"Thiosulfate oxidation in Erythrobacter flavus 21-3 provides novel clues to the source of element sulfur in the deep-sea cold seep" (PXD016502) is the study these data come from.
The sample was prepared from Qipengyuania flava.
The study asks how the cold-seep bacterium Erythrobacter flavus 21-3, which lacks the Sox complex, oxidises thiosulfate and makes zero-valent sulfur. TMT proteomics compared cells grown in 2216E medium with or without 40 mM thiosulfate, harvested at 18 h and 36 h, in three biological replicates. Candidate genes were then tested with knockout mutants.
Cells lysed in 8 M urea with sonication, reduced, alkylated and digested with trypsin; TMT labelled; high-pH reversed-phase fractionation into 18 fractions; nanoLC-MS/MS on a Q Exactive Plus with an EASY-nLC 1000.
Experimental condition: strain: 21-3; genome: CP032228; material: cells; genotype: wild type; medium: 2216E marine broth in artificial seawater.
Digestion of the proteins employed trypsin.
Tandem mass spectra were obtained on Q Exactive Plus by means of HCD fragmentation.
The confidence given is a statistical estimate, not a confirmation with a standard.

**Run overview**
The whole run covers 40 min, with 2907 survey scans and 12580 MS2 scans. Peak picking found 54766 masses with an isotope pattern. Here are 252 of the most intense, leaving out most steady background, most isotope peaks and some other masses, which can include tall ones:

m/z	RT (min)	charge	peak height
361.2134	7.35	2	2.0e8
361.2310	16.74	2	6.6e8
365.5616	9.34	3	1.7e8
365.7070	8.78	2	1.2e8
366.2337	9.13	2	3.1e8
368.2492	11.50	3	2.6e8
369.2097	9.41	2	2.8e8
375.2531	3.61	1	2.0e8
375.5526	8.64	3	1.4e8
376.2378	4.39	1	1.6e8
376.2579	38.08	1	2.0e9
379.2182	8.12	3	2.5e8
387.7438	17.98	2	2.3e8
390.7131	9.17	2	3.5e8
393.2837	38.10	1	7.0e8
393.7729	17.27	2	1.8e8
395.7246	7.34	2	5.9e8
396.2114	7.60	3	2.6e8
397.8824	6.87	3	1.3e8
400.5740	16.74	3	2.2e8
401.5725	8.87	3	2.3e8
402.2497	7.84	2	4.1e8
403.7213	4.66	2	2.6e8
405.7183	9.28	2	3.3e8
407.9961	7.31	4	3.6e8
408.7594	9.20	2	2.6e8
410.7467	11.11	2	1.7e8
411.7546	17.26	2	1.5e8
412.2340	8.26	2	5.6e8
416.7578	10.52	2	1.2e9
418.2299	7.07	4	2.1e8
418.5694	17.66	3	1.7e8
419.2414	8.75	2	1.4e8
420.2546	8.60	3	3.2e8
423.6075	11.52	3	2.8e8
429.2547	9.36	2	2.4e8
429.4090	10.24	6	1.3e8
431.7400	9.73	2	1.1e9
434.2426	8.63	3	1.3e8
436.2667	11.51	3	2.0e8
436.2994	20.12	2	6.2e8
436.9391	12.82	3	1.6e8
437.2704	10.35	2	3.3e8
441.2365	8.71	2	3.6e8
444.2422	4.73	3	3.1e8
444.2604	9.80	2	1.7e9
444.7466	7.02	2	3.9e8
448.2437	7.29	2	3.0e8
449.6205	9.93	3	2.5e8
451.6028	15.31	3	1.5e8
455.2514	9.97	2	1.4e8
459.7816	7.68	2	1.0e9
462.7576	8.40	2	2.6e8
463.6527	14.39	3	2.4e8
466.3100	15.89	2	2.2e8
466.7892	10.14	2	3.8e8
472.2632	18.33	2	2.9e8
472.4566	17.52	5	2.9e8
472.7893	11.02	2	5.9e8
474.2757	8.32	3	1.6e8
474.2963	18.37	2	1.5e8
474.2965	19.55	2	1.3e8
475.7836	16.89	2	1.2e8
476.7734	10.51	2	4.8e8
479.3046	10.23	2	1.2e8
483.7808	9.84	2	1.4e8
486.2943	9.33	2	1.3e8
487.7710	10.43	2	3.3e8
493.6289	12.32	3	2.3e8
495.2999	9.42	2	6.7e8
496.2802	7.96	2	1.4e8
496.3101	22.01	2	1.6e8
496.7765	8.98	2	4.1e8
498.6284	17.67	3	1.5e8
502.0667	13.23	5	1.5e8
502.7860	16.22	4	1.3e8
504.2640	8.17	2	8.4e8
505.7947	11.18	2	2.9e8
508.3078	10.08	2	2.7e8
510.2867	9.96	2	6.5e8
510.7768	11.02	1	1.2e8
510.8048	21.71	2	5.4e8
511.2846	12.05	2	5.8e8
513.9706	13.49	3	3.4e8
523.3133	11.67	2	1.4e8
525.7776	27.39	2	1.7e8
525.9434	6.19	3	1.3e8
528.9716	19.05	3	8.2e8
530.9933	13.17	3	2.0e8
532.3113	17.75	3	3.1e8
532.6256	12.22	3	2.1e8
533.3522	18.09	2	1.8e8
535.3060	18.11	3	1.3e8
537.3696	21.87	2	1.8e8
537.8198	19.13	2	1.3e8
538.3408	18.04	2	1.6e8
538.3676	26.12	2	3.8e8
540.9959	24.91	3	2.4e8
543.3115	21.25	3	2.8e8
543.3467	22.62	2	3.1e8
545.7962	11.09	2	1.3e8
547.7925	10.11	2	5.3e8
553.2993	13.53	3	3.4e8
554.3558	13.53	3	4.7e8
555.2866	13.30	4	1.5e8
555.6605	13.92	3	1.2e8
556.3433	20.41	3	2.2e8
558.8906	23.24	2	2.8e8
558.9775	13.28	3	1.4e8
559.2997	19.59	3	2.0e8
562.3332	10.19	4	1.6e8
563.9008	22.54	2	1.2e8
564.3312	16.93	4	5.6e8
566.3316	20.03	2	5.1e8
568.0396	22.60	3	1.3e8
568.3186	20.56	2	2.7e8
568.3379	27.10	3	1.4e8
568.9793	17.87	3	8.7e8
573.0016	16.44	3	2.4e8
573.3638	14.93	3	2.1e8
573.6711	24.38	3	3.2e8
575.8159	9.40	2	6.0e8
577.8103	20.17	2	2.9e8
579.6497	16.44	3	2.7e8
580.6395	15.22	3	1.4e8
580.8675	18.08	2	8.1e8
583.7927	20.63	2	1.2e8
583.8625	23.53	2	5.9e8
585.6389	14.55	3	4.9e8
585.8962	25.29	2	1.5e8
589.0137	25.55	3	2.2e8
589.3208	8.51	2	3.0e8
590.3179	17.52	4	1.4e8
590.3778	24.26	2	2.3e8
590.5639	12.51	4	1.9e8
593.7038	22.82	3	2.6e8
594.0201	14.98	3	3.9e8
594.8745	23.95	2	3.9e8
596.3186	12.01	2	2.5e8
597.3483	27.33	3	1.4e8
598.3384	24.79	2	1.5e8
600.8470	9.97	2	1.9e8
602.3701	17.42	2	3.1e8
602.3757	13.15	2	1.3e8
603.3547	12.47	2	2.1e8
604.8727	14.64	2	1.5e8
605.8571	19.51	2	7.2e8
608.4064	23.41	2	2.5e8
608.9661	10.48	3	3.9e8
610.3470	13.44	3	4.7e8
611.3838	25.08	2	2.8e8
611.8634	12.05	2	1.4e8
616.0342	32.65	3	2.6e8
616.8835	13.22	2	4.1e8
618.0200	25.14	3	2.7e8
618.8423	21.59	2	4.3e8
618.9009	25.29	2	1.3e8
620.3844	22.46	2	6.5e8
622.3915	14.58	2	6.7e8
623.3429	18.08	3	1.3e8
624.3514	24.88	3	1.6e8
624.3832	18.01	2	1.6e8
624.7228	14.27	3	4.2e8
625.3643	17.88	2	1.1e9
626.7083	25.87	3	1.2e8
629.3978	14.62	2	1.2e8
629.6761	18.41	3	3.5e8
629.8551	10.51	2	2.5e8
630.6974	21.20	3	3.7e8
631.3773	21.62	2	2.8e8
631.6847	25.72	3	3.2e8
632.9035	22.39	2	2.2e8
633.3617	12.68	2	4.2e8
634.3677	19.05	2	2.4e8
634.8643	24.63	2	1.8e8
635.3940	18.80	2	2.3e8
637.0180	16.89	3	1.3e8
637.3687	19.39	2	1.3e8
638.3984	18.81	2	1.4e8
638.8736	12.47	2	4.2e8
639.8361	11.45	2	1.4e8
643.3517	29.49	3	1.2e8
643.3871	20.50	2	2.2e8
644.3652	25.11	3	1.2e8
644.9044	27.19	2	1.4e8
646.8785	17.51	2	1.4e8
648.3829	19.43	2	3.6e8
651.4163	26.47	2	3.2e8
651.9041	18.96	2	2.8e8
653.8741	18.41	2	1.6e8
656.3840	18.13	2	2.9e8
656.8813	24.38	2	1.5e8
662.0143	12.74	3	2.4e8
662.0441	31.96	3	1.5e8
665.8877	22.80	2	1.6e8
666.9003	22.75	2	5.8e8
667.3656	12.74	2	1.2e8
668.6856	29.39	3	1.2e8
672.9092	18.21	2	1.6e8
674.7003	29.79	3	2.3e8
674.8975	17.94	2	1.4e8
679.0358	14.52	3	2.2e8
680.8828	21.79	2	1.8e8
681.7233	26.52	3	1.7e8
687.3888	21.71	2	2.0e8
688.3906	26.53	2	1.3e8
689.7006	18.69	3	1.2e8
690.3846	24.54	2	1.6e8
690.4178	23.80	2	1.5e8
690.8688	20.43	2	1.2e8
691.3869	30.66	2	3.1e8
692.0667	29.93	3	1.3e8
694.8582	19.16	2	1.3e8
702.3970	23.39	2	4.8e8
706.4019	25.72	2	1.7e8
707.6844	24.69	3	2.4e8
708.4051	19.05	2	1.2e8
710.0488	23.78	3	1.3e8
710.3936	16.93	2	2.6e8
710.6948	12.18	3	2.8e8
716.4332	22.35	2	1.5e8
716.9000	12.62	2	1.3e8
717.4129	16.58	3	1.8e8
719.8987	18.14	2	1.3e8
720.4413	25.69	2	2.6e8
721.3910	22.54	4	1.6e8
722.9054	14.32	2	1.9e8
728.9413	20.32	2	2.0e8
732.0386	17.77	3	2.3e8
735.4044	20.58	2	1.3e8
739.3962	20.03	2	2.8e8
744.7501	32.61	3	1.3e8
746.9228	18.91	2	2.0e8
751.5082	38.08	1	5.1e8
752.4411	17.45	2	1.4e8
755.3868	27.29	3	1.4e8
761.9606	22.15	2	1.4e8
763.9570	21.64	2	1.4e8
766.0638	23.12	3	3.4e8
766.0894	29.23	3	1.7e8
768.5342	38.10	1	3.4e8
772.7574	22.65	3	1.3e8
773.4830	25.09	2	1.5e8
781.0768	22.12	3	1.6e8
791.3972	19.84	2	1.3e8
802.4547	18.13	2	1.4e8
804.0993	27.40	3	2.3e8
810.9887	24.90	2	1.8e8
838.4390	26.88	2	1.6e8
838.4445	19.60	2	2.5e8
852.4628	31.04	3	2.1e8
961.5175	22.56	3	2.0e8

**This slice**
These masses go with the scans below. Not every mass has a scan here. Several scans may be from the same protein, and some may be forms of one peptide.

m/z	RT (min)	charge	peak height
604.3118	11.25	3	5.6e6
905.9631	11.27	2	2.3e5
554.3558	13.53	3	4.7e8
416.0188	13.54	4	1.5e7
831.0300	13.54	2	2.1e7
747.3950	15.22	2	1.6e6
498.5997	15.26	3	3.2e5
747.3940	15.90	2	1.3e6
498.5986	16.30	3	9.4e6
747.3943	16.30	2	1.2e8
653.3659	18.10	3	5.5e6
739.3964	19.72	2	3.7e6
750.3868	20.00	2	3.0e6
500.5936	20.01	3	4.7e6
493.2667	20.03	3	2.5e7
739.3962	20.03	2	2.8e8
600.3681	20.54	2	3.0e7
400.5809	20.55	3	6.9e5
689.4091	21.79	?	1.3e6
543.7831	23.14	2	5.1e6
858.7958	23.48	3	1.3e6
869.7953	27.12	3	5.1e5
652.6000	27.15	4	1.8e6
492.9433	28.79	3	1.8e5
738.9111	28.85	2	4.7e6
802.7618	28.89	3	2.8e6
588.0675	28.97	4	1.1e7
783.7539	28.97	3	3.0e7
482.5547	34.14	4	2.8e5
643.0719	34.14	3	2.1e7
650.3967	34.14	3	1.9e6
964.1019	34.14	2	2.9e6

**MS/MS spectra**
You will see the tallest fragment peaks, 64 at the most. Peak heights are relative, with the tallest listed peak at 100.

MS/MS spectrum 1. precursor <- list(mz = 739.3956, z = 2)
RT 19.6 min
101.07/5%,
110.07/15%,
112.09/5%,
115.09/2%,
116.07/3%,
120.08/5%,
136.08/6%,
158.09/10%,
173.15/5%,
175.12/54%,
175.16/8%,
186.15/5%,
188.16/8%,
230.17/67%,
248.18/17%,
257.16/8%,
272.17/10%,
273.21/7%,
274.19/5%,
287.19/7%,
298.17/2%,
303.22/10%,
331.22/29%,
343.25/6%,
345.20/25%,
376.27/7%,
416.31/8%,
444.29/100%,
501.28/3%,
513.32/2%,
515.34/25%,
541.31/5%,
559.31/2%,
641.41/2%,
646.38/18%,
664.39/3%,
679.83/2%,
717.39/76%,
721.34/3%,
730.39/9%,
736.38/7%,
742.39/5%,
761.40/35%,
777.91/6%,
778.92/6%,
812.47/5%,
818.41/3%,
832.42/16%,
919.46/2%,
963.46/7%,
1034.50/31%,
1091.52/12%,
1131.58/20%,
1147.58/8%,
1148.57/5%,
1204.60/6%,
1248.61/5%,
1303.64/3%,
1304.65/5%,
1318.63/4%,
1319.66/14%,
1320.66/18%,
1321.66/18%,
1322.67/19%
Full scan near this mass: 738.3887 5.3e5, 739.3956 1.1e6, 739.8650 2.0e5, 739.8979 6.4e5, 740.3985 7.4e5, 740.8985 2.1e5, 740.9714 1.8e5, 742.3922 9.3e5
Labelled peaks: 444.29: b2; 717.39: y7; 230.17: intact tag; 175.12: y1; 761.40: b5; 1034.50: b8; 331.22: b1; 515.34: b3; 646.38: b4; 832.42: y8; 1091.52: b9; 303.22: a1; 158.09: y1-17; 730.39: precursor-18^2+; 257.16: y2-17; 1147.58: y11; 416.31: a2; 963.46: y9; 1204.60: b10; 112.09: immonium R-17; 274.19: y2; 541.31: y5-18; 818.41: b6; 919.46: b7; 559.31: y5
Best hit: [+229.1629]-TIAMDGTDGLVR
Estimated probability: 99%
Next best: none close
Source protein: ATP synthase subunit beta (atpD, A0A3T1CKB5, Qipengyuania flava)

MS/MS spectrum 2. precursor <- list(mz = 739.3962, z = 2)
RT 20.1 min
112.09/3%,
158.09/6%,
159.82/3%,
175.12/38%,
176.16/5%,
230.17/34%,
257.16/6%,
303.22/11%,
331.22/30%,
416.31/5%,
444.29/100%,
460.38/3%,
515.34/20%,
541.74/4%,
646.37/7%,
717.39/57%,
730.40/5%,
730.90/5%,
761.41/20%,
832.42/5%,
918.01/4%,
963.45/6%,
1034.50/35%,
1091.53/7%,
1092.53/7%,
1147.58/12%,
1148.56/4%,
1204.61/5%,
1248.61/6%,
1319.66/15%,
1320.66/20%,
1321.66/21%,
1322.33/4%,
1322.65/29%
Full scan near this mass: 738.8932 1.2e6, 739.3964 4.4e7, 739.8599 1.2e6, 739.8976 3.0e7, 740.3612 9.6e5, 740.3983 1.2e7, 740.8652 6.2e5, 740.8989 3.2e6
The same precursor as scan 1. Shared peaks include scan 1's b8, b9, b10, y1, y7, y8, y9 and y11.
Labelled peaks: 444.29: y4; 717.39: y7; 175.12: y1; 1034.50: b8; 230.17: intact tag; 331.22: b1; 515.34: b3; 761.41: b5; 1147.58: y11; 303.22: a1; 1092.53: b9 13C; 646.37: b4; 1091.53: b9; 257.16: y2-17; 158.09: y1-17; 963.45: y9; 730.90: precursor-18^2+ 13C; 730.40: precursor-18^2+; 832.42: y8; 1204.61: b10; 416.31: a2; 112.09: immonium R-17
Best hit: [+229.1629]-TIAMDGTDGLVR
Estimated probability: 99%
Next best: none close
Source protein: ATP synthase subunit beta (atpD, A0A3T1CKB5, Qipengyuania flava)

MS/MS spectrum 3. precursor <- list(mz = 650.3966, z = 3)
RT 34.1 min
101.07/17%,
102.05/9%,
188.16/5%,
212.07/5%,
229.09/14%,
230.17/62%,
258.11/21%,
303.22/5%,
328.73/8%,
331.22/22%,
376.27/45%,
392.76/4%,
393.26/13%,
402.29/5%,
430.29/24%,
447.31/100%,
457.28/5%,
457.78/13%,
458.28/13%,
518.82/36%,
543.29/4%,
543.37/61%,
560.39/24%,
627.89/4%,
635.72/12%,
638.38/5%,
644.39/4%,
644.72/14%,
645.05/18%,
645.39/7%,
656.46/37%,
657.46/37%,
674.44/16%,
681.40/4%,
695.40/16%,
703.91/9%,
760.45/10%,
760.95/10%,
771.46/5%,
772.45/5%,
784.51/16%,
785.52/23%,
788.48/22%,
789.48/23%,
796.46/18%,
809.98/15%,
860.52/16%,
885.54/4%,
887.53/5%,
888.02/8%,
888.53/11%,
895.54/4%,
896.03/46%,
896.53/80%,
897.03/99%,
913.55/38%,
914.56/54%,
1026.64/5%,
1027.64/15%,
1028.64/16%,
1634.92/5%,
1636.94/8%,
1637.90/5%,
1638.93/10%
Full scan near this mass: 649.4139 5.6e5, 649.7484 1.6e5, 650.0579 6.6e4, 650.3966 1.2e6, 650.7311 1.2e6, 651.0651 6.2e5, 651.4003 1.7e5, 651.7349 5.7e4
Labelled peaks: no ion series assigned
Best hit: none found

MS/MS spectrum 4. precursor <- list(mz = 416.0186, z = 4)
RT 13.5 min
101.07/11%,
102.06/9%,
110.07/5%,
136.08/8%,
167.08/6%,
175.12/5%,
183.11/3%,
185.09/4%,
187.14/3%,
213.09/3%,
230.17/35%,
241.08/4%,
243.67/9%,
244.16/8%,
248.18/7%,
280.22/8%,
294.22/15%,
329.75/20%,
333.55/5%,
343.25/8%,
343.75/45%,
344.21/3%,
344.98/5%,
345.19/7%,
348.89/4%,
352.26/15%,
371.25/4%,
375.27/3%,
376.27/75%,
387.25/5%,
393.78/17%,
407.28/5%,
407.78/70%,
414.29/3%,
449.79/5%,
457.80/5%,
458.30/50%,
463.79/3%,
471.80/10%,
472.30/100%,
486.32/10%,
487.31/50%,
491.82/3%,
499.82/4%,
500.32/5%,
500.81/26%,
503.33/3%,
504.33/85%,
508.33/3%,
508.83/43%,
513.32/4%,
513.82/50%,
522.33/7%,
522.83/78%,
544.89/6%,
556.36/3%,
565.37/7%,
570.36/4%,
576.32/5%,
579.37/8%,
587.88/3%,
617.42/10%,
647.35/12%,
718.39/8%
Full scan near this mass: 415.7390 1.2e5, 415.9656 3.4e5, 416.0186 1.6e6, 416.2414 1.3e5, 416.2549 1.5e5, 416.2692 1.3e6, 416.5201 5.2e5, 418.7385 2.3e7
Labelled peaks: 472.30: b4^2+; 504.33: y2; 522.83: b5^2+; 376.27: y1; 407.78: b3^2+; 513.82: b5-18^2+; 487.31: y2-17; 343.75: b2^2+; 230.17: intact tag; 294.22: b1^2+; 101.07: immonium Q; 486.32: y2-18; 617.42: y3; 102.06: immonium E; 579.37: b6^2+; 244.16: y2-17^2+; 570.36: b6-18^2+; 463.79: b4-17^2+
Best hit: [+229.1629]-K[+229.1629]VQETLQK[+229.1629]
Estimated probability: 99%
Next best: none close
Source protein: ATP synthase subunit beta (atpD, A0A3T1CKB5, Qipengyuania flava)

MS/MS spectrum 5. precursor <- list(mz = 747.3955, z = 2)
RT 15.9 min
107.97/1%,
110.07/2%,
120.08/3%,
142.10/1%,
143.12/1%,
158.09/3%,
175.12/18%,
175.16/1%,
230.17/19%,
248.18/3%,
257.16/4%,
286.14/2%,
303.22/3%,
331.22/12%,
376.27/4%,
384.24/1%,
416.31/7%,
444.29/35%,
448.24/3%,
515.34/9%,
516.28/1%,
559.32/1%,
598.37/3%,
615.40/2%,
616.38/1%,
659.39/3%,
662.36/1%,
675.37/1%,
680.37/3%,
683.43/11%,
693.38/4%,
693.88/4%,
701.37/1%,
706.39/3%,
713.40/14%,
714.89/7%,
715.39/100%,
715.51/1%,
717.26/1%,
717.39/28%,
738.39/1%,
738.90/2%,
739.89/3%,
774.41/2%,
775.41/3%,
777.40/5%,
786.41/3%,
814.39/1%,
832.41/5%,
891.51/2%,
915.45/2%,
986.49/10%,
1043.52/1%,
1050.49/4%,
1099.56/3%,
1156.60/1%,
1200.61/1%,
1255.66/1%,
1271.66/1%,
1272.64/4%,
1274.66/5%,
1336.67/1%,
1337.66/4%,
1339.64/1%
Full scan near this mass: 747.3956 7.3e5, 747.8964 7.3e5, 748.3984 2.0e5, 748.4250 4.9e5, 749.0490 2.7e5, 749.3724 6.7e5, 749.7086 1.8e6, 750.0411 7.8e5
Relative to scan 2, the neutral mass is about 16.00 Da heavier. The peaks in common include scan 2's b1, b3, y1, y7 and y8. Moved by the same mass: scan 2's b4 to 662.36, b5 to 777.40, b8 to 1050.49.
Labelled peaks: 715.39: precursor-64^2+; 444.29: b2; 717.39: y7; 230.17: intact tag; 175.12: y1; 713.40: b5-64; 331.22: b1; 986.49: b8-64; 515.34: b3; 416.31: a2; 777.40: b5; 832.41: y8; 1050.49: b8; 257.16: y2-17; 598.37: b4-64; 303.22: a1; 1099.56: y11-64; 158.09: y1-17; 915.45: y9-64; 738.90: precursor-17^2+; 286.14: int DGL; 738.39: precursor-18^2+; 1156.60: b10-64; 662.36: b4; 814.39: y8-18; 559.32: y5; 1043.52: b9-64
Best hit: [+229.1629]-TIAM[+15.9949]DGTDGLVR
Estimated probability: 99%
Next best: none close
Source protein: ATP synthase subunit beta (atpD, A0A3T1CKB5, Qipengyuania flava)

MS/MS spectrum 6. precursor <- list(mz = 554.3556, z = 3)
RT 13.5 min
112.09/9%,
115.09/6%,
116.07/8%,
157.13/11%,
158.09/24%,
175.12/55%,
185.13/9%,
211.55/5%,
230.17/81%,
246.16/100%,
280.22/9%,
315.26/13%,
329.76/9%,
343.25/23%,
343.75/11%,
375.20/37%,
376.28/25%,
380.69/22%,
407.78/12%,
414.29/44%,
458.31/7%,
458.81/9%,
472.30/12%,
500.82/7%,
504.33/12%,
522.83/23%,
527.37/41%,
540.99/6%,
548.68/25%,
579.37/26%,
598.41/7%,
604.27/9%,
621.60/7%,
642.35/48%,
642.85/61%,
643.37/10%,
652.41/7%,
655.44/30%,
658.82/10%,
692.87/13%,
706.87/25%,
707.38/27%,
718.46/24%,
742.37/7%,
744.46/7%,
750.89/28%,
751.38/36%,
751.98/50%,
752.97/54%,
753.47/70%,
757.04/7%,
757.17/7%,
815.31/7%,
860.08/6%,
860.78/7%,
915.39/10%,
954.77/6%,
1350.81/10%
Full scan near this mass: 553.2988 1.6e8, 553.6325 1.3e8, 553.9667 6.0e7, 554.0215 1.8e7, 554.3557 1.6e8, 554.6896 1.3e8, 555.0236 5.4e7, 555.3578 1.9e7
Same neutral mass as scan 4, in a different charge state and at about the same time. Shared peaks include that scan's b2^2+, b3^2+, b4^2+, b5^2+, b6^2+, y1 and y2.
Labelled peaks: 230.17: intact tag; 579.37: b6^2+; 376.28: y1; 548.68: precursor-17^3+; 718.46: y4; 522.83: b5^2+; 407.78: b3^2+; 504.33: y2; 472.30: b4^2+; 343.75: b2^2+
Best hit: [+229.1629]-K[+229.1629]VQETLQK[+229.1629]
Estimated probability: 90%
Next best: none close
Source protein: ATP synthase subunit beta (atpD, A0A3T1CKB5, Qipengyuania flava)
Apparently also in the isolation window: [+229.1629]-LALAGAGDRNDEAR (3+, m/z 553.30): 175.12: y1; 246.16: y2; 375.20: y3; 414.29: b2; 527.37: b3; 598.41: b4; 604.27: y5; 655.44: b5

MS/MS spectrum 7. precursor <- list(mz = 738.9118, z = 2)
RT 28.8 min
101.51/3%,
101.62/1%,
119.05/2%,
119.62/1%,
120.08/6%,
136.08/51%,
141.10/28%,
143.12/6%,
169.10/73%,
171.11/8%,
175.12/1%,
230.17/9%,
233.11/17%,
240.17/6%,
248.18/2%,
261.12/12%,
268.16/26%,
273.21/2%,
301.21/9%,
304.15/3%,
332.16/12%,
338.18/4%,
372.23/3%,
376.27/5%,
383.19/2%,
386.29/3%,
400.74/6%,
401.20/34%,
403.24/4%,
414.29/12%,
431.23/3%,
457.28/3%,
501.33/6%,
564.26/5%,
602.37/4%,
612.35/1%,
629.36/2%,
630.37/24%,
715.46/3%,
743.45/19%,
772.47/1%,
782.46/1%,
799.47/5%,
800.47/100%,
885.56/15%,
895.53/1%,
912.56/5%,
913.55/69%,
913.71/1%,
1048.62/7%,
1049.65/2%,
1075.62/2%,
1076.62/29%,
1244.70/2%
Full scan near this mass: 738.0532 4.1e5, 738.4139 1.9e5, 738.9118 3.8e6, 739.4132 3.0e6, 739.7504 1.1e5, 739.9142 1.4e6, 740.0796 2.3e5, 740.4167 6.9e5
Labelled peaks: 800.47: b6; 169.10: int PA; 913.55: b7; 136.08: immonium Y; 401.20: y4; 1076.62: b8; 141.10: int PA-28; 268.16: int PAV; 630.37: b4; 743.45: b5; 233.11: y2; 885.56: a7; 261.12: int YP; 414.29: b2; 332.16: int YPA; 230.17: intact tag; 301.21: b1; 171.11: int LG; 1048.62: a8; 143.12: int LG-28; 501.33: b3; 564.26: y5; 602.37: a4; 304.15: y3; 715.46: a5; 386.29: a2; 431.23: int GIYP; 1244.70: b10; 383.19: y4-18; 273.21: a1; 612.35: b4-18; 782.46: b6-18; 772.47: a6
Best hit: [+229.1629]-AISELGIYPAVD
Estimated probability: 99%
Next best: none close
Source protein: ATP synthase subunit beta (atpD, A0A3T1CKB5, Qipengyuania flava)

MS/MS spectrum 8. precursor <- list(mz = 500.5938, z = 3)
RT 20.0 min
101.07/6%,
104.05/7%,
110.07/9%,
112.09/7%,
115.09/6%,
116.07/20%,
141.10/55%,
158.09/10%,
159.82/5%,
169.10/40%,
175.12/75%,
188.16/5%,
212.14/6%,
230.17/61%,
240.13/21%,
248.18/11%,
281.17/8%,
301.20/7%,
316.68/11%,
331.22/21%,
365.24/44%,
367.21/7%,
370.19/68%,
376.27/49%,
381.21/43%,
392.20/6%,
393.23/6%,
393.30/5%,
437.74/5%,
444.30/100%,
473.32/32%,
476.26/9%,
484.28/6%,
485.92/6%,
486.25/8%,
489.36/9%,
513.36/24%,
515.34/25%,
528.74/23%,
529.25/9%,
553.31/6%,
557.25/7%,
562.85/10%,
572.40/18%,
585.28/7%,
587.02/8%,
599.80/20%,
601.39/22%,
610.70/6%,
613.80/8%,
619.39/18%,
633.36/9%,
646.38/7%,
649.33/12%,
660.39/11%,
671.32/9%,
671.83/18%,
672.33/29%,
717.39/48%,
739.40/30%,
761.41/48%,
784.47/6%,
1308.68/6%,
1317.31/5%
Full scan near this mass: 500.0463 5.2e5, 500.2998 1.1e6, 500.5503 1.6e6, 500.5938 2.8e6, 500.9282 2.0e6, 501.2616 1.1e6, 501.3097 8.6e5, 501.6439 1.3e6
Relative to scan 2, the neutral mass is about 21.98 Da heavier. The peaks in common include scan 2's b1, b3, b4, b5 and y1.
Labelled peaks: 175.12: y1; 370.19: y7^2+; 230.17: intact tag; 761.41: b5; 515.34: b3; 528.74: y10^2+; 331.22: b1; 158.09: y1-17; 112.09: immonium R-17; 104.05: immonium M; 585.28: y11^2+; 646.38: b4
Best hit: [+229.1629]-TIAMDGTDGLVR + a sodium ion in place of a proton (+21.982 Da) (site open)
Estimated probability: 90%
Next best: none close
Source protein: ATP synthase subunit beta (atpD, A0A3T1CKB5, Qipengyuania flava)

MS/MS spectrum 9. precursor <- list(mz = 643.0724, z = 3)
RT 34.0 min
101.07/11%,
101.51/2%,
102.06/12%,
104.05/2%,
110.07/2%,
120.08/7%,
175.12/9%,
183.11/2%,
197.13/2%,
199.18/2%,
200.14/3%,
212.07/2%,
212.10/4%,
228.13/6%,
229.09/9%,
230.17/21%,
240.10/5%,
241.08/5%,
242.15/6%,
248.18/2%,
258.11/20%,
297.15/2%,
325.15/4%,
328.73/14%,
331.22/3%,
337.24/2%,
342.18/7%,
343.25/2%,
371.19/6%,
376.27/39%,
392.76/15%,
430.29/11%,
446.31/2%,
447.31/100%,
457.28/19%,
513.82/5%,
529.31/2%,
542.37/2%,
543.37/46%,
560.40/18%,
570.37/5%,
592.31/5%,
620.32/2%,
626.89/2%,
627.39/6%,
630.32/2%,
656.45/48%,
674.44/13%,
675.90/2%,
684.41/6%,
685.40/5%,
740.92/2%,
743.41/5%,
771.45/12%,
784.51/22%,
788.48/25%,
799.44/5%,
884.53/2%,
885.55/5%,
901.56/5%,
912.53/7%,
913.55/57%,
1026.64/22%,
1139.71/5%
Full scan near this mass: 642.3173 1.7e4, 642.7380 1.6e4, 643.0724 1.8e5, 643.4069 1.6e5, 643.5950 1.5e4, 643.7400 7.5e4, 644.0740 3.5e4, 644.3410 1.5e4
Labelled peaks: 447.31: y2; 913.55: b6; 656.45: b4; 543.37: b3; 376.27: y1; 788.48: y5; 784.51: b5; 1026.64: b7; 230.17: intact tag; 258.11: int QE; 560.40: y3; 674.44: y4; 102.06: immonium E; 771.45: y5-17; 101.07: immonium Q; 430.29: b2; 229.09: int NN; 342.18: int INN; 228.13: int IN; 684.41: y10-17^2+; 242.15: int IQ; 371.19: int IQE; 901.56: y6; 1139.71: b8; 885.55: a6; 240.10: int QE-18; 200.14: int IN-28; 331.22: b1; 884.53: y6-17
Best hit: [+229.1629]-TVLIQELINNIAK[+229.1629]
Estimated probability: 99%
Next best: none close
Source protein: ATP synthase subunit beta (atpD, A0A3T1CKB5, Qipengyuania flava)

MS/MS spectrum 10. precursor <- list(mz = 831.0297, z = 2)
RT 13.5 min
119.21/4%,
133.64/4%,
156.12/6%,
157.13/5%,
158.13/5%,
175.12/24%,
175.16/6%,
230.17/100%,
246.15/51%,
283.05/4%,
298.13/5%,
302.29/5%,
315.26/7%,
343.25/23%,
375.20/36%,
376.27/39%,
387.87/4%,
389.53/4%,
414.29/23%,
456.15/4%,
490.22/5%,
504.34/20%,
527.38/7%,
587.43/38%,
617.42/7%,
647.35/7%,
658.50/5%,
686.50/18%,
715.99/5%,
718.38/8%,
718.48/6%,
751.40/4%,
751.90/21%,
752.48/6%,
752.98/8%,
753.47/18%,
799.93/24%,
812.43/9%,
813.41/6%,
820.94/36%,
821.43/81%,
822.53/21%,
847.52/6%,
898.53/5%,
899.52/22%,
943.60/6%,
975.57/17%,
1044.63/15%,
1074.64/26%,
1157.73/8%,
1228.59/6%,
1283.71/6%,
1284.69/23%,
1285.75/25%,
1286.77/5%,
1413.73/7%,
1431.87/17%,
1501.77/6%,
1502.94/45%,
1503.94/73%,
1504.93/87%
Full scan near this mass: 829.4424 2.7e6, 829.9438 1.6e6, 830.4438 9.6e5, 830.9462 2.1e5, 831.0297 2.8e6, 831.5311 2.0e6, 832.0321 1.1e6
The same neutral mass as scan 4, at another charge and at about the same time. The peaks in common include scan 4's y1, y2 and y3.
Labelled peaks: 230.17: intact tag; 376.27: y1; 587.43: b1; 1074.64: y7; 822.53: precursor-17^2+; 504.34: y2; 686.50: b2; 975.57: y6; 1044.63: b5; 1157.73: b6; 617.42: y3; 943.60: b4; 847.52: y5; 658.50: a2
Best hit: [+229.1629]-K[+229.1629]VQETLQK[+229.1629]
Estimated probability: 99%
Next best: none close
Source protein: ATP synthase subunit beta (atpD, A0A3T1CKB5, Qipengyuania flava)

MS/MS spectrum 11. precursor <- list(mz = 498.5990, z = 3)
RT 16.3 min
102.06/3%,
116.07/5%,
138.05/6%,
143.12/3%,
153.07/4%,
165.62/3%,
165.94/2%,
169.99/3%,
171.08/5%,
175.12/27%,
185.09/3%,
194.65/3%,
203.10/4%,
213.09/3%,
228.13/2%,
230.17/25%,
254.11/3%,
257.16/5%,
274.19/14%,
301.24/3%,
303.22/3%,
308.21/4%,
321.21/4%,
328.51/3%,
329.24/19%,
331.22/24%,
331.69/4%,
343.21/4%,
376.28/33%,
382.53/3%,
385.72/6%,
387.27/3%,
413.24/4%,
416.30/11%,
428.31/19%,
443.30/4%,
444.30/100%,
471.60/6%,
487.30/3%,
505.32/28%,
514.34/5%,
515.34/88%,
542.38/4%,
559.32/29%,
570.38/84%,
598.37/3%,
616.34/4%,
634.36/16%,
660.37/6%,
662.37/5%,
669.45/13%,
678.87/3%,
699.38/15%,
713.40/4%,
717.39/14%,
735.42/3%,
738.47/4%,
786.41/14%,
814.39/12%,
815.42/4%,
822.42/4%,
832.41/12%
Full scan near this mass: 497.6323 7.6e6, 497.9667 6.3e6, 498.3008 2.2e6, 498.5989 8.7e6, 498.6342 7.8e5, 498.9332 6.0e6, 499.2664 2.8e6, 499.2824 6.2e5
Same neutral mass as scan 5, at another charge and at about the same time. Recurring here: scan 5's b1, b2, b3, b4, y1, y5, y7 and y8.
Labelled peaks: 444.30: b2; 515.34: b3; 559.32: y5; 175.12: y1; 230.17: intact tag; 331.22: b1; 699.38: y7-18; 717.39: y7; 274.19: y2; 832.41: y8; 416.30: a2; 660.37: y6; 257.16: y2-17; 662.37: b4; 713.40: b5-64; 598.37: b4-64; 387.27: y3; 303.22: a1
Best hit: [+229.1629]-TIAM[+15.9949]DGTDGLVR
Estimated probability: 99%
Next best: none close
Source protein: ATP synthase subunit beta (atpD, A0A3T1CKB5, Qipengyuania flava)

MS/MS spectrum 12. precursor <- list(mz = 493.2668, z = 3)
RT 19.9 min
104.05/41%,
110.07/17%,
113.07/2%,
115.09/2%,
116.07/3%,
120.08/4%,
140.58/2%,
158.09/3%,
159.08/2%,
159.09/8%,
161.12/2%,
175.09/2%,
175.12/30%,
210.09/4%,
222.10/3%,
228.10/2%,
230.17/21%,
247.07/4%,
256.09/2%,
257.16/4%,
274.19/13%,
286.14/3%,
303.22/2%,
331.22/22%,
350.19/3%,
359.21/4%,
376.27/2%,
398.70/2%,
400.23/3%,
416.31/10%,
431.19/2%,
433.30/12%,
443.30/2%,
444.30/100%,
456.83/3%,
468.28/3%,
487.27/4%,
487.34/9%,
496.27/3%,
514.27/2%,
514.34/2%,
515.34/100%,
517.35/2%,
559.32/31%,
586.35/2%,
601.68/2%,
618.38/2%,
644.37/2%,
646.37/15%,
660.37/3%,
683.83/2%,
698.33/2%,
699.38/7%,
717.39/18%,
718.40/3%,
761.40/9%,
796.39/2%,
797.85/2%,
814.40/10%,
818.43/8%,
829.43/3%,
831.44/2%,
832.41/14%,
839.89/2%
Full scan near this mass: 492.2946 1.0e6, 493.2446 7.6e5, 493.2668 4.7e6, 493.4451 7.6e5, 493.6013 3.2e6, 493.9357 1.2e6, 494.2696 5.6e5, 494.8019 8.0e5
Same neutral mass as scan 2, in a different charge state and at about the same time. Shared peaks include scan 2's b1, b3, b4, b5, y1, y7 and y8.
Labelled peaks: 515.34: b3; 444.30: b2; 104.05: immonium M; 559.32: y5; 175.12: y1; 331.22: b1; 230.17: intact tag; 717.39: y7; 646.37: b4; 832.41: y8; 274.19: y2; 416.31: a2; 814.40: y8-18; 487.34: a3; 761.40: b5; 818.43: b6; 699.38: y7-18; 247.07: int MD; 257.16: y2-17; 660.37: y6; 158.09: y1-17; 350.19: y7-18^2+; 286.14: int DGL; 618.38: a4; 159.08: int GT; 303.22: a1; 431.19: int IAMD
Best hit: [+229.1629]-TIAMDGTDGLVR
Estimated probability: 99%
Next best: none close
Source protein: ATP synthase subunit beta (atpD, A0A3T1CKB5, Qipengyuania flava)

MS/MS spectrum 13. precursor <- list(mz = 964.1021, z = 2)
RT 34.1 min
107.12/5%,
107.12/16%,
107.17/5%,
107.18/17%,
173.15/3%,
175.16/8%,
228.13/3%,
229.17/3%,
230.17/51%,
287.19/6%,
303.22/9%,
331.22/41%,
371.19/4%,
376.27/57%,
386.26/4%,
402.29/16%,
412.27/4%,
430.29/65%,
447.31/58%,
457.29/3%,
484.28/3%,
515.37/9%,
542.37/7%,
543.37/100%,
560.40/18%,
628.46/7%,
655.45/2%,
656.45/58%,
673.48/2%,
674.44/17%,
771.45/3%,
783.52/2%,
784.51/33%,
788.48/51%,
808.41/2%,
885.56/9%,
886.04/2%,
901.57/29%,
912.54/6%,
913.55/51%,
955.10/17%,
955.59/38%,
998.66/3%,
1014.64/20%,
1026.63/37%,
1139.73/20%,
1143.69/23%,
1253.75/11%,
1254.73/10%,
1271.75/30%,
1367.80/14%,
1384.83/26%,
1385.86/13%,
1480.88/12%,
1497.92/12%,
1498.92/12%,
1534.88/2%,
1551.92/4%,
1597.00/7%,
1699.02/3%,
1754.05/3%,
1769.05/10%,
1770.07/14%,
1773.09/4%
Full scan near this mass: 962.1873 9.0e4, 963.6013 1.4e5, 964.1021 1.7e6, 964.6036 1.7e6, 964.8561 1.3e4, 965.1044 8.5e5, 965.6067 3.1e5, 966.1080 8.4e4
The same neutral mass as scan 9, in a different charge state and at about the same time. The peaks in common include scan 9's b7, b8, y1, y2, y3, y4, y5 and y6.
Labelled peaks: 543.37: b3; 430.29: b2; 447.31: y2; 656.45: b4; 376.27: y1; 788.48: y5; 230.17: intact tag; 913.55: b6; 331.22: b1; 955.59: precursor-17^2+; 1026.63: b7; 784.51: b5; 1271.75: y9; 901.57: y6; 1384.83: y10; 1143.69: y8; 1014.64: y7; 1139.73: b8; 560.40: y3; 674.44: y4; 955.10: precursor-18^2+; 402.29: a2; 1367.80: b10; 1480.88: b11; 1498.92: y11 13C; 1497.92: y11; 1253.75: b9; 1254.73: y9-17; 515.37: a3; 303.22: a1; 885.56: a6; 628.46: a4; 1597.00: y12; 371.19: int IQE; 412.27: b2-18; 1551.92: b12; 771.45: y5-17; 484.28: int LIQE; 228.13: int IN; 1534.88: b12-17
Best hit: [+229.1629]-TVLIQELINNIAK[+229.1629]
Estimated probability: 99%
Next best: none close
Source protein: ATP synthase subunit beta (atpD, A0A3T1CKB5, Qipengyuania flava)

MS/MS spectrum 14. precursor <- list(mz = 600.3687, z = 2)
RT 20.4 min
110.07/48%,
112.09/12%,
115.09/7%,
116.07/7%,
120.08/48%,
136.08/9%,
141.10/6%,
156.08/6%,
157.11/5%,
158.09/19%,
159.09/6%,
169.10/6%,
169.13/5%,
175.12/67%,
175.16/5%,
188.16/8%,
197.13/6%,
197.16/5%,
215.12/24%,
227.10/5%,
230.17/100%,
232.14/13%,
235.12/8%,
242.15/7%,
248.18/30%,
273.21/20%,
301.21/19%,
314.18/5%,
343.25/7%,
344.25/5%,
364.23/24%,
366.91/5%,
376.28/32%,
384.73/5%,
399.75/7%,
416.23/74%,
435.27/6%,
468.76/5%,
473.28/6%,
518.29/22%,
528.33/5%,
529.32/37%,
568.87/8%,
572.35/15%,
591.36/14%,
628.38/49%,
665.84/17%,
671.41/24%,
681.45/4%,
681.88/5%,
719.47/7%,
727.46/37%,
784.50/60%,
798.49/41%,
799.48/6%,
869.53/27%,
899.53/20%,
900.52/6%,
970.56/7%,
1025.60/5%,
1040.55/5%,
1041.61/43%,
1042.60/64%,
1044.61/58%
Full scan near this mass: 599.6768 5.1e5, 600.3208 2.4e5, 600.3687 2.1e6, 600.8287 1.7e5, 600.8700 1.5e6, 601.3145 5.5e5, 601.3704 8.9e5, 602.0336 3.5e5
Labelled peaks: 230.17: intact tag; 416.23: b2; 175.12: y1; 784.50: y8; 628.38: b4; 798.49: b6; 727.46: b5; 529.32: b3; 869.53: b7; 671.41: y7; 215.12: y2-17; 899.53: y9; 273.21: a1; 301.21: b1; 158.09: y1-17; 572.35: y6; 591.36: precursor-18^2+; 232.14: y2; 112.09: immonium R-17; 242.15: int VAA; 473.28: y5; 157.11: y1-18; 1025.60: b9; 314.18: y3-17
Best hit: [+229.1629]-ADIVVAAVGR
Estimated probability: 99%
Next best: none close
Source protein: Bifunctional protein FolD (folD, A0A5P6N9F5, Qipengyuania flava)

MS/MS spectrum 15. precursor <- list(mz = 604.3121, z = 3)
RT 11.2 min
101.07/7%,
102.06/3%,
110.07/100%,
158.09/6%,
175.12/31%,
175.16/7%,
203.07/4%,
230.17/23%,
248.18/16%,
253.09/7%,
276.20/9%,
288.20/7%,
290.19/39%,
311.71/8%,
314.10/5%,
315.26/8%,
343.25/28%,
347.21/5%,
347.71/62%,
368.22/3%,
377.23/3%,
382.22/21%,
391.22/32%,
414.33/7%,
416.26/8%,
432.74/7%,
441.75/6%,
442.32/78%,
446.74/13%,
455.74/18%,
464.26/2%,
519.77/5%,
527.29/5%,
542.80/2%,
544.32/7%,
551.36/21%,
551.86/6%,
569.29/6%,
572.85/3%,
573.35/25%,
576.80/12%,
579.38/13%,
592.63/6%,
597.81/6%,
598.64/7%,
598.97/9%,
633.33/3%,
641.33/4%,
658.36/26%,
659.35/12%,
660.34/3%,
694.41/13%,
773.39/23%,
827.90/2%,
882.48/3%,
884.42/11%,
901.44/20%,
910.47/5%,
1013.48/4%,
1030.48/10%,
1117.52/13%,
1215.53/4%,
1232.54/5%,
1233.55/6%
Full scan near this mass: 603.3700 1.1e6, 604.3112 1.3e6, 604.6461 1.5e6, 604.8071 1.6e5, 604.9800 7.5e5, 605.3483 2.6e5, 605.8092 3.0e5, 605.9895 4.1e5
Labelled peaks: 110.07: immonium H; 442.32: b2; 347.71: b4^2+; 290.19: b3^2+; 391.22: b5^2+; 175.12: y1; 343.25: b1; 658.36: y5; 773.39: y6; 230.17: intact tag; 382.22: b5-18^2+; 901.44: y7; 455.74: b6^2+; 446.74: b6-18^2+; 579.38: b3; 694.41: b4; 1117.52: y9; 884.42: y7-17; 1030.48: y8; 598.97: precursor-17^3+ 13C; 315.26: a1; 416.26: y3; 598.64: precursor-17^3+; 544.32: y4; 253.09: int HD; 288.20: y2; 414.33: a2; 101.07: immonium Q; 158.09: y1-17; 519.77: b7^2+; 910.47: b6; 527.29: y4-17; 203.07: int DS; 1215.53: y10-17; 102.06: immonium E
Best hit: [+229.1629]-LVHDSEQDNQQLR
Estimated probability: 99%
Next best: none close
Source protein: Envelope stress response membrane protein PspB (pspB, A0A222ETT1, Qipengyuania flava)

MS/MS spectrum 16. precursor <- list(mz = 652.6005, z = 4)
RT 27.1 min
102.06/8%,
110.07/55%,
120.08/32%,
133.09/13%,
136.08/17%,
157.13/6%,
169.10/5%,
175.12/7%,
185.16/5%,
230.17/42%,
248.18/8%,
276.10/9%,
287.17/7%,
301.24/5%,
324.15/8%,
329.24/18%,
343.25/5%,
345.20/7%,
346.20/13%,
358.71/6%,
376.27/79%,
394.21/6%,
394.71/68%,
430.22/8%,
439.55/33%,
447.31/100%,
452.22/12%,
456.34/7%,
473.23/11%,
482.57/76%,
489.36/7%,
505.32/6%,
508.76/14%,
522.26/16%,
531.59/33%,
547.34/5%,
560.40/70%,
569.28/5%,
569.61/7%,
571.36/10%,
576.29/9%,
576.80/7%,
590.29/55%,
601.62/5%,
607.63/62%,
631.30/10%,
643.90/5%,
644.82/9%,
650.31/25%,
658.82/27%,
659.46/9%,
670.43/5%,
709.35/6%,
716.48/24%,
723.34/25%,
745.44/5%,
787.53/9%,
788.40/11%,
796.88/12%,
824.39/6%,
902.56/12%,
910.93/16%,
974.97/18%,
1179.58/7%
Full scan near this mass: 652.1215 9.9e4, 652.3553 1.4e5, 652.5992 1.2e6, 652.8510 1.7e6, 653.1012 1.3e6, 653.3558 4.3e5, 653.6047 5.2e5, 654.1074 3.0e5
Labelled peaks: 447.31: y2; 376.27: y1; 482.57: b10^3+; 560.40: y3; 394.71: b5^2+; 607.63: b13^3+; 110.07: immonium H; 590.29: b8^2+; 230.17: intact tag; 531.59: b11^3+; 439.55: b9^3+; 120.08: immonium F; 658.82: b9^2+; 723.34: b10^2+; 650.31: b15^3+; 716.48: y5; 974.97: b15^2+; 136.08: immonium Y; 910.93: b13^2+; 508.76: b7^2+; 796.88: b11^2+; 452.22: b6^2+; 788.40: b5; 631.30: b14^3+; 659.46: y4; 102.06: immonium E; 1179.58: b8; 569.61: b12^3+ 13C; 569.28: b12^3+
Best hit: [+229.1629]-TREGN[+0.9840]DLYHEFLDAGVIAK[+229.1629]
Estimated probability: 95%
Next best: none close
Source protein: ATP synthase subunit beta (atpD, A0A3T1CKB5, Qipengyuania flava)

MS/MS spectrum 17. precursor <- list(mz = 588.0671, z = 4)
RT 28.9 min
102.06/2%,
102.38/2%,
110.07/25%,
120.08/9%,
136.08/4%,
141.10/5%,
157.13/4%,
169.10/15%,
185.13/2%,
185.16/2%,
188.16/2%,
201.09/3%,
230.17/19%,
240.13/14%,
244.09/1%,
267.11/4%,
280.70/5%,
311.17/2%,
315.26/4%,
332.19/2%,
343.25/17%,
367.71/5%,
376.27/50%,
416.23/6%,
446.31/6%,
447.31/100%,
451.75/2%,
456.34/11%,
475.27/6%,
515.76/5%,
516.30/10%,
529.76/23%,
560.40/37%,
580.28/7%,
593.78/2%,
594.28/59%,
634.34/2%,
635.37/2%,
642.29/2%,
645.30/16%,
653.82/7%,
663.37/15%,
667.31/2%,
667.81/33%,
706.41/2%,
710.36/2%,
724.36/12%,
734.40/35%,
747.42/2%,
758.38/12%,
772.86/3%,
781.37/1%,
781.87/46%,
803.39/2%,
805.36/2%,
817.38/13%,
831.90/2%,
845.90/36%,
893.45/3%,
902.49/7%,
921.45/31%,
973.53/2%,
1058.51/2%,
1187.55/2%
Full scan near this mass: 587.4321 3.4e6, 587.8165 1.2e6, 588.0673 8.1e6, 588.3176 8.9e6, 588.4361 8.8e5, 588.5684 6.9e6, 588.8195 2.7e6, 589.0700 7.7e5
Compared with scan 16, this peptide measures about 258.13 Da lighter. The peaks in common include scan 16's y1, y2 and y3. Shifted by that mass, divided by the ion's charge: scan 16's b8 to 921.45 (b6 here), b9^2+ to 529.76 (b7^2+ here), b10^2+ to 594.28 (b8^2+ here), b11^2+ to 667.81 (b9^2+ here), b13^2+ to 781.87 (b11^2+ here).
Labelled peaks: 447.31: y2; 594.28: b8^2+; 376.27: y1; 781.87: b11^2+; 560.40: y3; 845.90: b13^2+; 667.81: b9^2+; 921.45: b6; 110.07: immonium H; 529.76: b7^2+; 230.17: intact tag; 645.30: b4; 817.38: b12^2+; 758.38: b5; 724.36: b10^2+; 120.08: immonium F; 416.23: b2; 280.70: y3^2+; 136.08: immonium Y; 267.11: int HE; 157.13: int IA-28; 893.45: a6; 772.86: b11-18^2+; 1058.51: b7; 102.06: immonium E; 185.13: int IA; 1187.55: b8; 244.09: int DAG
Best hit: [+229.1629]-EGNDLYHEFLDAGVIAK[+229.1629]
Estimated probability: 99%
Next best: none close
Source protein: ATP synthase subunit beta (atpD, A0A3T1CKB5, Qipengyuania flava)

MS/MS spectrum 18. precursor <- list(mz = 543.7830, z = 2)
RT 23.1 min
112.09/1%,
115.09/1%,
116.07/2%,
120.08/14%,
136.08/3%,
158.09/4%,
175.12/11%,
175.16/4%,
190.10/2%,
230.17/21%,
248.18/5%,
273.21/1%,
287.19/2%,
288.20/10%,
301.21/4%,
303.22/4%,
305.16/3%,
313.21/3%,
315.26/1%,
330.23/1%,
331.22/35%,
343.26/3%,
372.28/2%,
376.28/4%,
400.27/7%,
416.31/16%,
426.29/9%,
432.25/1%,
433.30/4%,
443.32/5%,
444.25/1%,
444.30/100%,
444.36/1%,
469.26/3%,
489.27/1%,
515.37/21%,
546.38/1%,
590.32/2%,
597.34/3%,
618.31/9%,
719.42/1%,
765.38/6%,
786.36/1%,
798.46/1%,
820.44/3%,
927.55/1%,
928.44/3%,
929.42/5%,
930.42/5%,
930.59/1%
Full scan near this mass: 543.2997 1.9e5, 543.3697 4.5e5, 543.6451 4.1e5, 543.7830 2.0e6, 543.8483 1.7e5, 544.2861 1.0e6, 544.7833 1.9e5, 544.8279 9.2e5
Labelled peaks: no ion series assigned
Best hit: unassigned

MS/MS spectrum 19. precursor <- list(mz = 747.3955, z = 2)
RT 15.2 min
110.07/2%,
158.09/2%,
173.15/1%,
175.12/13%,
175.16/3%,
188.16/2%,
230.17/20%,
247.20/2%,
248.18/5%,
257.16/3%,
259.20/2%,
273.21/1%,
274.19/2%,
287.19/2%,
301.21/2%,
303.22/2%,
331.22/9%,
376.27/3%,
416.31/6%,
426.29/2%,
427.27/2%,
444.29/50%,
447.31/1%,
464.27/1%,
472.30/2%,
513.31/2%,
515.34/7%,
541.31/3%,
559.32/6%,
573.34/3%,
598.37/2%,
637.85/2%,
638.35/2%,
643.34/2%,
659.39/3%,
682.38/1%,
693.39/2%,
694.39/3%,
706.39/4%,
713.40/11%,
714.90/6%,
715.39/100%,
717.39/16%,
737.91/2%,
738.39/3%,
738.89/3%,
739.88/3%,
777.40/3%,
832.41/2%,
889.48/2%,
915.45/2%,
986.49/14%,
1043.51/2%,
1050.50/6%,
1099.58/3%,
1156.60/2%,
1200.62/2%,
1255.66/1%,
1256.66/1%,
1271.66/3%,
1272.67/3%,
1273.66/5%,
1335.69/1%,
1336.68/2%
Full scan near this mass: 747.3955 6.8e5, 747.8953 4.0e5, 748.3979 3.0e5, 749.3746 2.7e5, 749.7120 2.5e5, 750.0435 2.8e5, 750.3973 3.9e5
Same precursor as scan 5. Shared peaks include scan 5's b1, b3, b5, b8, y1, y5, y7 and y8.
Labelled peaks: 715.39: precursor-64^2+; 444.29: y4; 230.17: intact tag; 717.39: y7; 986.49: y10-64; 175.12: y1; 713.40: b5-64; 331.22: b1; 515.34: b3; 559.32: y5; 1050.50: b8; 416.31: a2; 1099.58: y11-64; 257.16: y2-17; 777.40: b5; 738.89: precursor-17^2+; 738.39: precursor-18^2+; 541.31: y5-18; 915.45: y9-64; 303.22: a1; 158.09: y1-17; 643.34: y6-17; 426.29: b2-18; 832.41: y8; 274.19: y2; 1156.60: b10-64; 598.37: b4-64; 427.27: y4-17; 1256.66: b11-64 13C; 1255.66: b11-64
Best hit: [+229.1629]-TIAM[+15.9949]DGTDGLVR
Estimated probability: 99%
Next best: none close
Source protein: ATP synthase subunit beta (atpD, A0A3T1CKB5, Qipengyuania flava)

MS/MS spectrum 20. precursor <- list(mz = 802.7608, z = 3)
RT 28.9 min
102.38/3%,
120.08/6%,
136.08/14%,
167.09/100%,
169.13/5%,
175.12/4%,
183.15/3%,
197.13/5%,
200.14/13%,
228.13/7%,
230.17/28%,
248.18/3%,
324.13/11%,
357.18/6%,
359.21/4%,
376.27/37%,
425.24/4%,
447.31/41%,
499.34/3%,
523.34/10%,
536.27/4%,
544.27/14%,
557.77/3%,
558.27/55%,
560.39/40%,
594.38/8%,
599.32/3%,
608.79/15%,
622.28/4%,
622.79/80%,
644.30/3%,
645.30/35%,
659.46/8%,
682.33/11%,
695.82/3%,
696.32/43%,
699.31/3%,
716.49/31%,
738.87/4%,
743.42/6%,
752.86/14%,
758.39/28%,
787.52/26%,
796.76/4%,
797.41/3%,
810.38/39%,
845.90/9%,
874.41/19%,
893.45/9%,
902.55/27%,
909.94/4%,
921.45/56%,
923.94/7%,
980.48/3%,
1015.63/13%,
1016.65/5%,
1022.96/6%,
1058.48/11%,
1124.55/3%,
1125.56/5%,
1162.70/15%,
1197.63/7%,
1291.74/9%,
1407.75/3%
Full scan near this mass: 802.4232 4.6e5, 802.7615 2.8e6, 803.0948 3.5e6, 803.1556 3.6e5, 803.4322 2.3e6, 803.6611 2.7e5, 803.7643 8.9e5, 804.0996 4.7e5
Against scan 17, this peptide measures about 57.02 Da heavier. Recurring here: scan 17's b4, b5, b6, y1, y2 and y3. Moved by the same mass, divided by the ion's charge: scan 17's b7^2+ to 558.27, b8^2+ to 622.79, b9^2+ to 696.32, b10^2+ to 752.86, b11^2+ to 810.38.
Labelled peaks: 622.79: b8^2+; 921.45: b6; 558.27: b7^2+; 696.32: b9^2+; 447.31: y2; 560.39: y3; 810.38: b11^2+; 376.27: y1; 645.30: b4; 716.49: y5; 758.39: b5; 230.17: intact tag; 902.55: y7; 787.52: y6; 874.41: b13^2+; 1162.70: y9; 752.86: b10^2+; 136.08: immonium Y; 1015.63: y8; 324.13: int H[+57.0215]E; 1291.74: y10; 893.45: a6; 845.90: b12^2+; 659.46: y4; 923.94: b14^2+; 228.13: int AGV; 357.18: int LDAG; 120.08: immonium F; 743.42: y11^2+; 359.21: b1; 796.76: precursor-18^3+; 980.48: b15^2+
Best hit: [+229.1629]-EGNDLYH[+57.0215]EFLDAGVIAK[+229.1629]
Estimated probability: 90%
Next best: none close
Source protein: ATP synthase subunit beta (atpD, A0A3T1CKB5, Qipengyuania flava)

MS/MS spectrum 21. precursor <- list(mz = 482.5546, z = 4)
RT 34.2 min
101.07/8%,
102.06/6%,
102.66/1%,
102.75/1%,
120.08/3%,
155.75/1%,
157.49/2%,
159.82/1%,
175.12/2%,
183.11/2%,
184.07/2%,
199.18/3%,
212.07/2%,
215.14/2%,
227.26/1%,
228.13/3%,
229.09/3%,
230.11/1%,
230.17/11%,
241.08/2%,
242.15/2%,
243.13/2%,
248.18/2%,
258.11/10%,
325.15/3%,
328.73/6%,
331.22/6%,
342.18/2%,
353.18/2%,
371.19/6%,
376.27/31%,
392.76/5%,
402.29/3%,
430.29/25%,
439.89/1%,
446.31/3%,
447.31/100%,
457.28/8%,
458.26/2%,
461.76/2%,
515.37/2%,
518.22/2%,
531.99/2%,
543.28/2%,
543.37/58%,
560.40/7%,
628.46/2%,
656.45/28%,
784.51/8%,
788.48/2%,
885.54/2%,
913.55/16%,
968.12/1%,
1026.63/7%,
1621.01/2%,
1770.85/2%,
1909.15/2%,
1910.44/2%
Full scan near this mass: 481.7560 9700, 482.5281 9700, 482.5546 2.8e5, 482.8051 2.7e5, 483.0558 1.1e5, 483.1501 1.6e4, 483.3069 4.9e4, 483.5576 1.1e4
The same neutral mass as scan 13, at another charge and at about the same time. Shared peaks include scan 13's b4, b5, b6, b7, y1, y2, y3 and y5.
Labelled peaks: 447.31: y2; 543.37: b3; 376.27: y1; 656.45: b4; 430.29: b2; 913.55: b6; 230.17: intact tag; 258.11: int QE; 784.51: b5; 101.07: immonium Q; 1026.63: b7; 560.40: y3; 102.06: immonium E; 331.22: b1; 371.19: int IQE; 228.13: int IN; 229.09: int NN; 402.29: a2; 515.37: a3; 242.15: int IQ; 215.14: int EL-28; 788.48: y5; 628.46: a4; 353.18: int IQE-18; 243.13: int EL; 230.11: int QE-28
Best hit: [+229.1629]-TVLIQELINNIAK[+229.1629]
Estimated probability: 99%
Next best: none close
Source protein: ATP synthase subunit beta (atpD, A0A3T1CKB5, Qipengyuania flava)

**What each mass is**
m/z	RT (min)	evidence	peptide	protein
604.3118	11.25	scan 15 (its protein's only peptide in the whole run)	[+229.1629]-LVHDSEQDNQQLR	pspB (rests on one peptide)
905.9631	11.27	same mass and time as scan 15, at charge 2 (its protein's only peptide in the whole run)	[+229.1629]-LVHDSEQDNQQLR	pspB (rests on one peptide)
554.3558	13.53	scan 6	[+229.1629]-K[+229.1629]VQETLQK[+229.1629]	atpD
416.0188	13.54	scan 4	[+229.1629]-K[+229.1629]VQETLQK[+229.1629]	atpD
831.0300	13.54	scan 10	[+229.1629]-K[+229.1629]VQETLQK[+229.1629]	atpD
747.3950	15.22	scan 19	[+229.1629]-TIAM[+15.9949]DGTDGLVR	atpD
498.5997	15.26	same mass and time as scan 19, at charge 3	[+229.1629]-TIAM[+15.9949]DGTDGLVR	atpD
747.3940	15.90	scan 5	[+229.1629]-TIAM[+15.9949]DGTDGLVR	atpD
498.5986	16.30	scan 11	[+229.1629]-TIAM[+15.9949]DGTDGLVR	atpD
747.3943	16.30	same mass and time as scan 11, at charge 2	[+229.1629]-TIAM[+15.9949]DGTDGLVR	atpD
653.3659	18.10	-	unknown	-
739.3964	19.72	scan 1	[+229.1629]-TIAMDGTDGLVR	atpD
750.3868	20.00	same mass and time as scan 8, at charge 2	[+229.1629]-TIAMDGTDGLVR and a sodium ion in place of a proton (+21.982 Da), position not fixed by the fragments	atpD
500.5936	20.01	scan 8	[+229.1629]-TIAMDGTDGLVR, carrying a sodium ion in place of a proton (+21.982 Da) at an undetermined site	atpD
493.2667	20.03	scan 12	[+229.1629]-TIAMDGTDGLVR	atpD
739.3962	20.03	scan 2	[+229.1629]-TIAMDGTDGLVR	atpD
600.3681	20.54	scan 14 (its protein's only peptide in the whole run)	[+229.1629]-ADIVVAAVGR	folD (rests on one peptide)
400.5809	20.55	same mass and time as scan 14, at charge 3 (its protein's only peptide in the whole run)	[+229.1629]-ADIVVAAVGR	folD (rests on one peptide)
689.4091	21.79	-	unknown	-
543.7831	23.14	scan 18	unknown	-
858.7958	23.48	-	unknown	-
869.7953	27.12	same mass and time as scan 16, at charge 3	[+229.1629]-TREGN[+0.9840]DLYHEFLDAGVIAK[+229.1629]	atpD
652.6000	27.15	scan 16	[+229.1629]-TREGN[+0.9840]DLYHEFLDAGVIAK[+229.1629]	atpD
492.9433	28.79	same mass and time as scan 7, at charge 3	[+229.1629]-AISELGIYPAVD	atpD
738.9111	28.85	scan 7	[+229.1629]-AISELGIYPAVD	atpD
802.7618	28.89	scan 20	[+229.1629]-EGNDLYH[+57.0215]EFLDAGVIAK[+229.1629]	atpD
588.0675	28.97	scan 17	[+229.1629]-EGNDLYHEFLDAGVIAK[+229.1629]	atpD
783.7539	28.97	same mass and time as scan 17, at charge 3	[+229.1629]-EGNDLYHEFLDAGVIAK[+229.1629]	atpD
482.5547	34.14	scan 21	[+229.1629]-TVLIQELINNIAK[+229.1629]	atpD
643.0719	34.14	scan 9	[+229.1629]-TVLIQELINNIAK[+229.1629]	atpD
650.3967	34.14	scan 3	unknown	-
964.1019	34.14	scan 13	[+229.1629]-TVLIQELINNIAK[+229.1629]	atpD

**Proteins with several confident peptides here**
- Scans 1, 2, 4, 5, 6, 7, 8, 9, 10, 11, 12, 13, 16, 17, 19, 20 and 21: 6 peptides of ATP synthase subunit beta (atpD, A0A3T1CKB5, Qipengyuania flava). These scans cover residues 62-73, 165-177, 192-210, 346-357 and 381-388 of its 485 residues.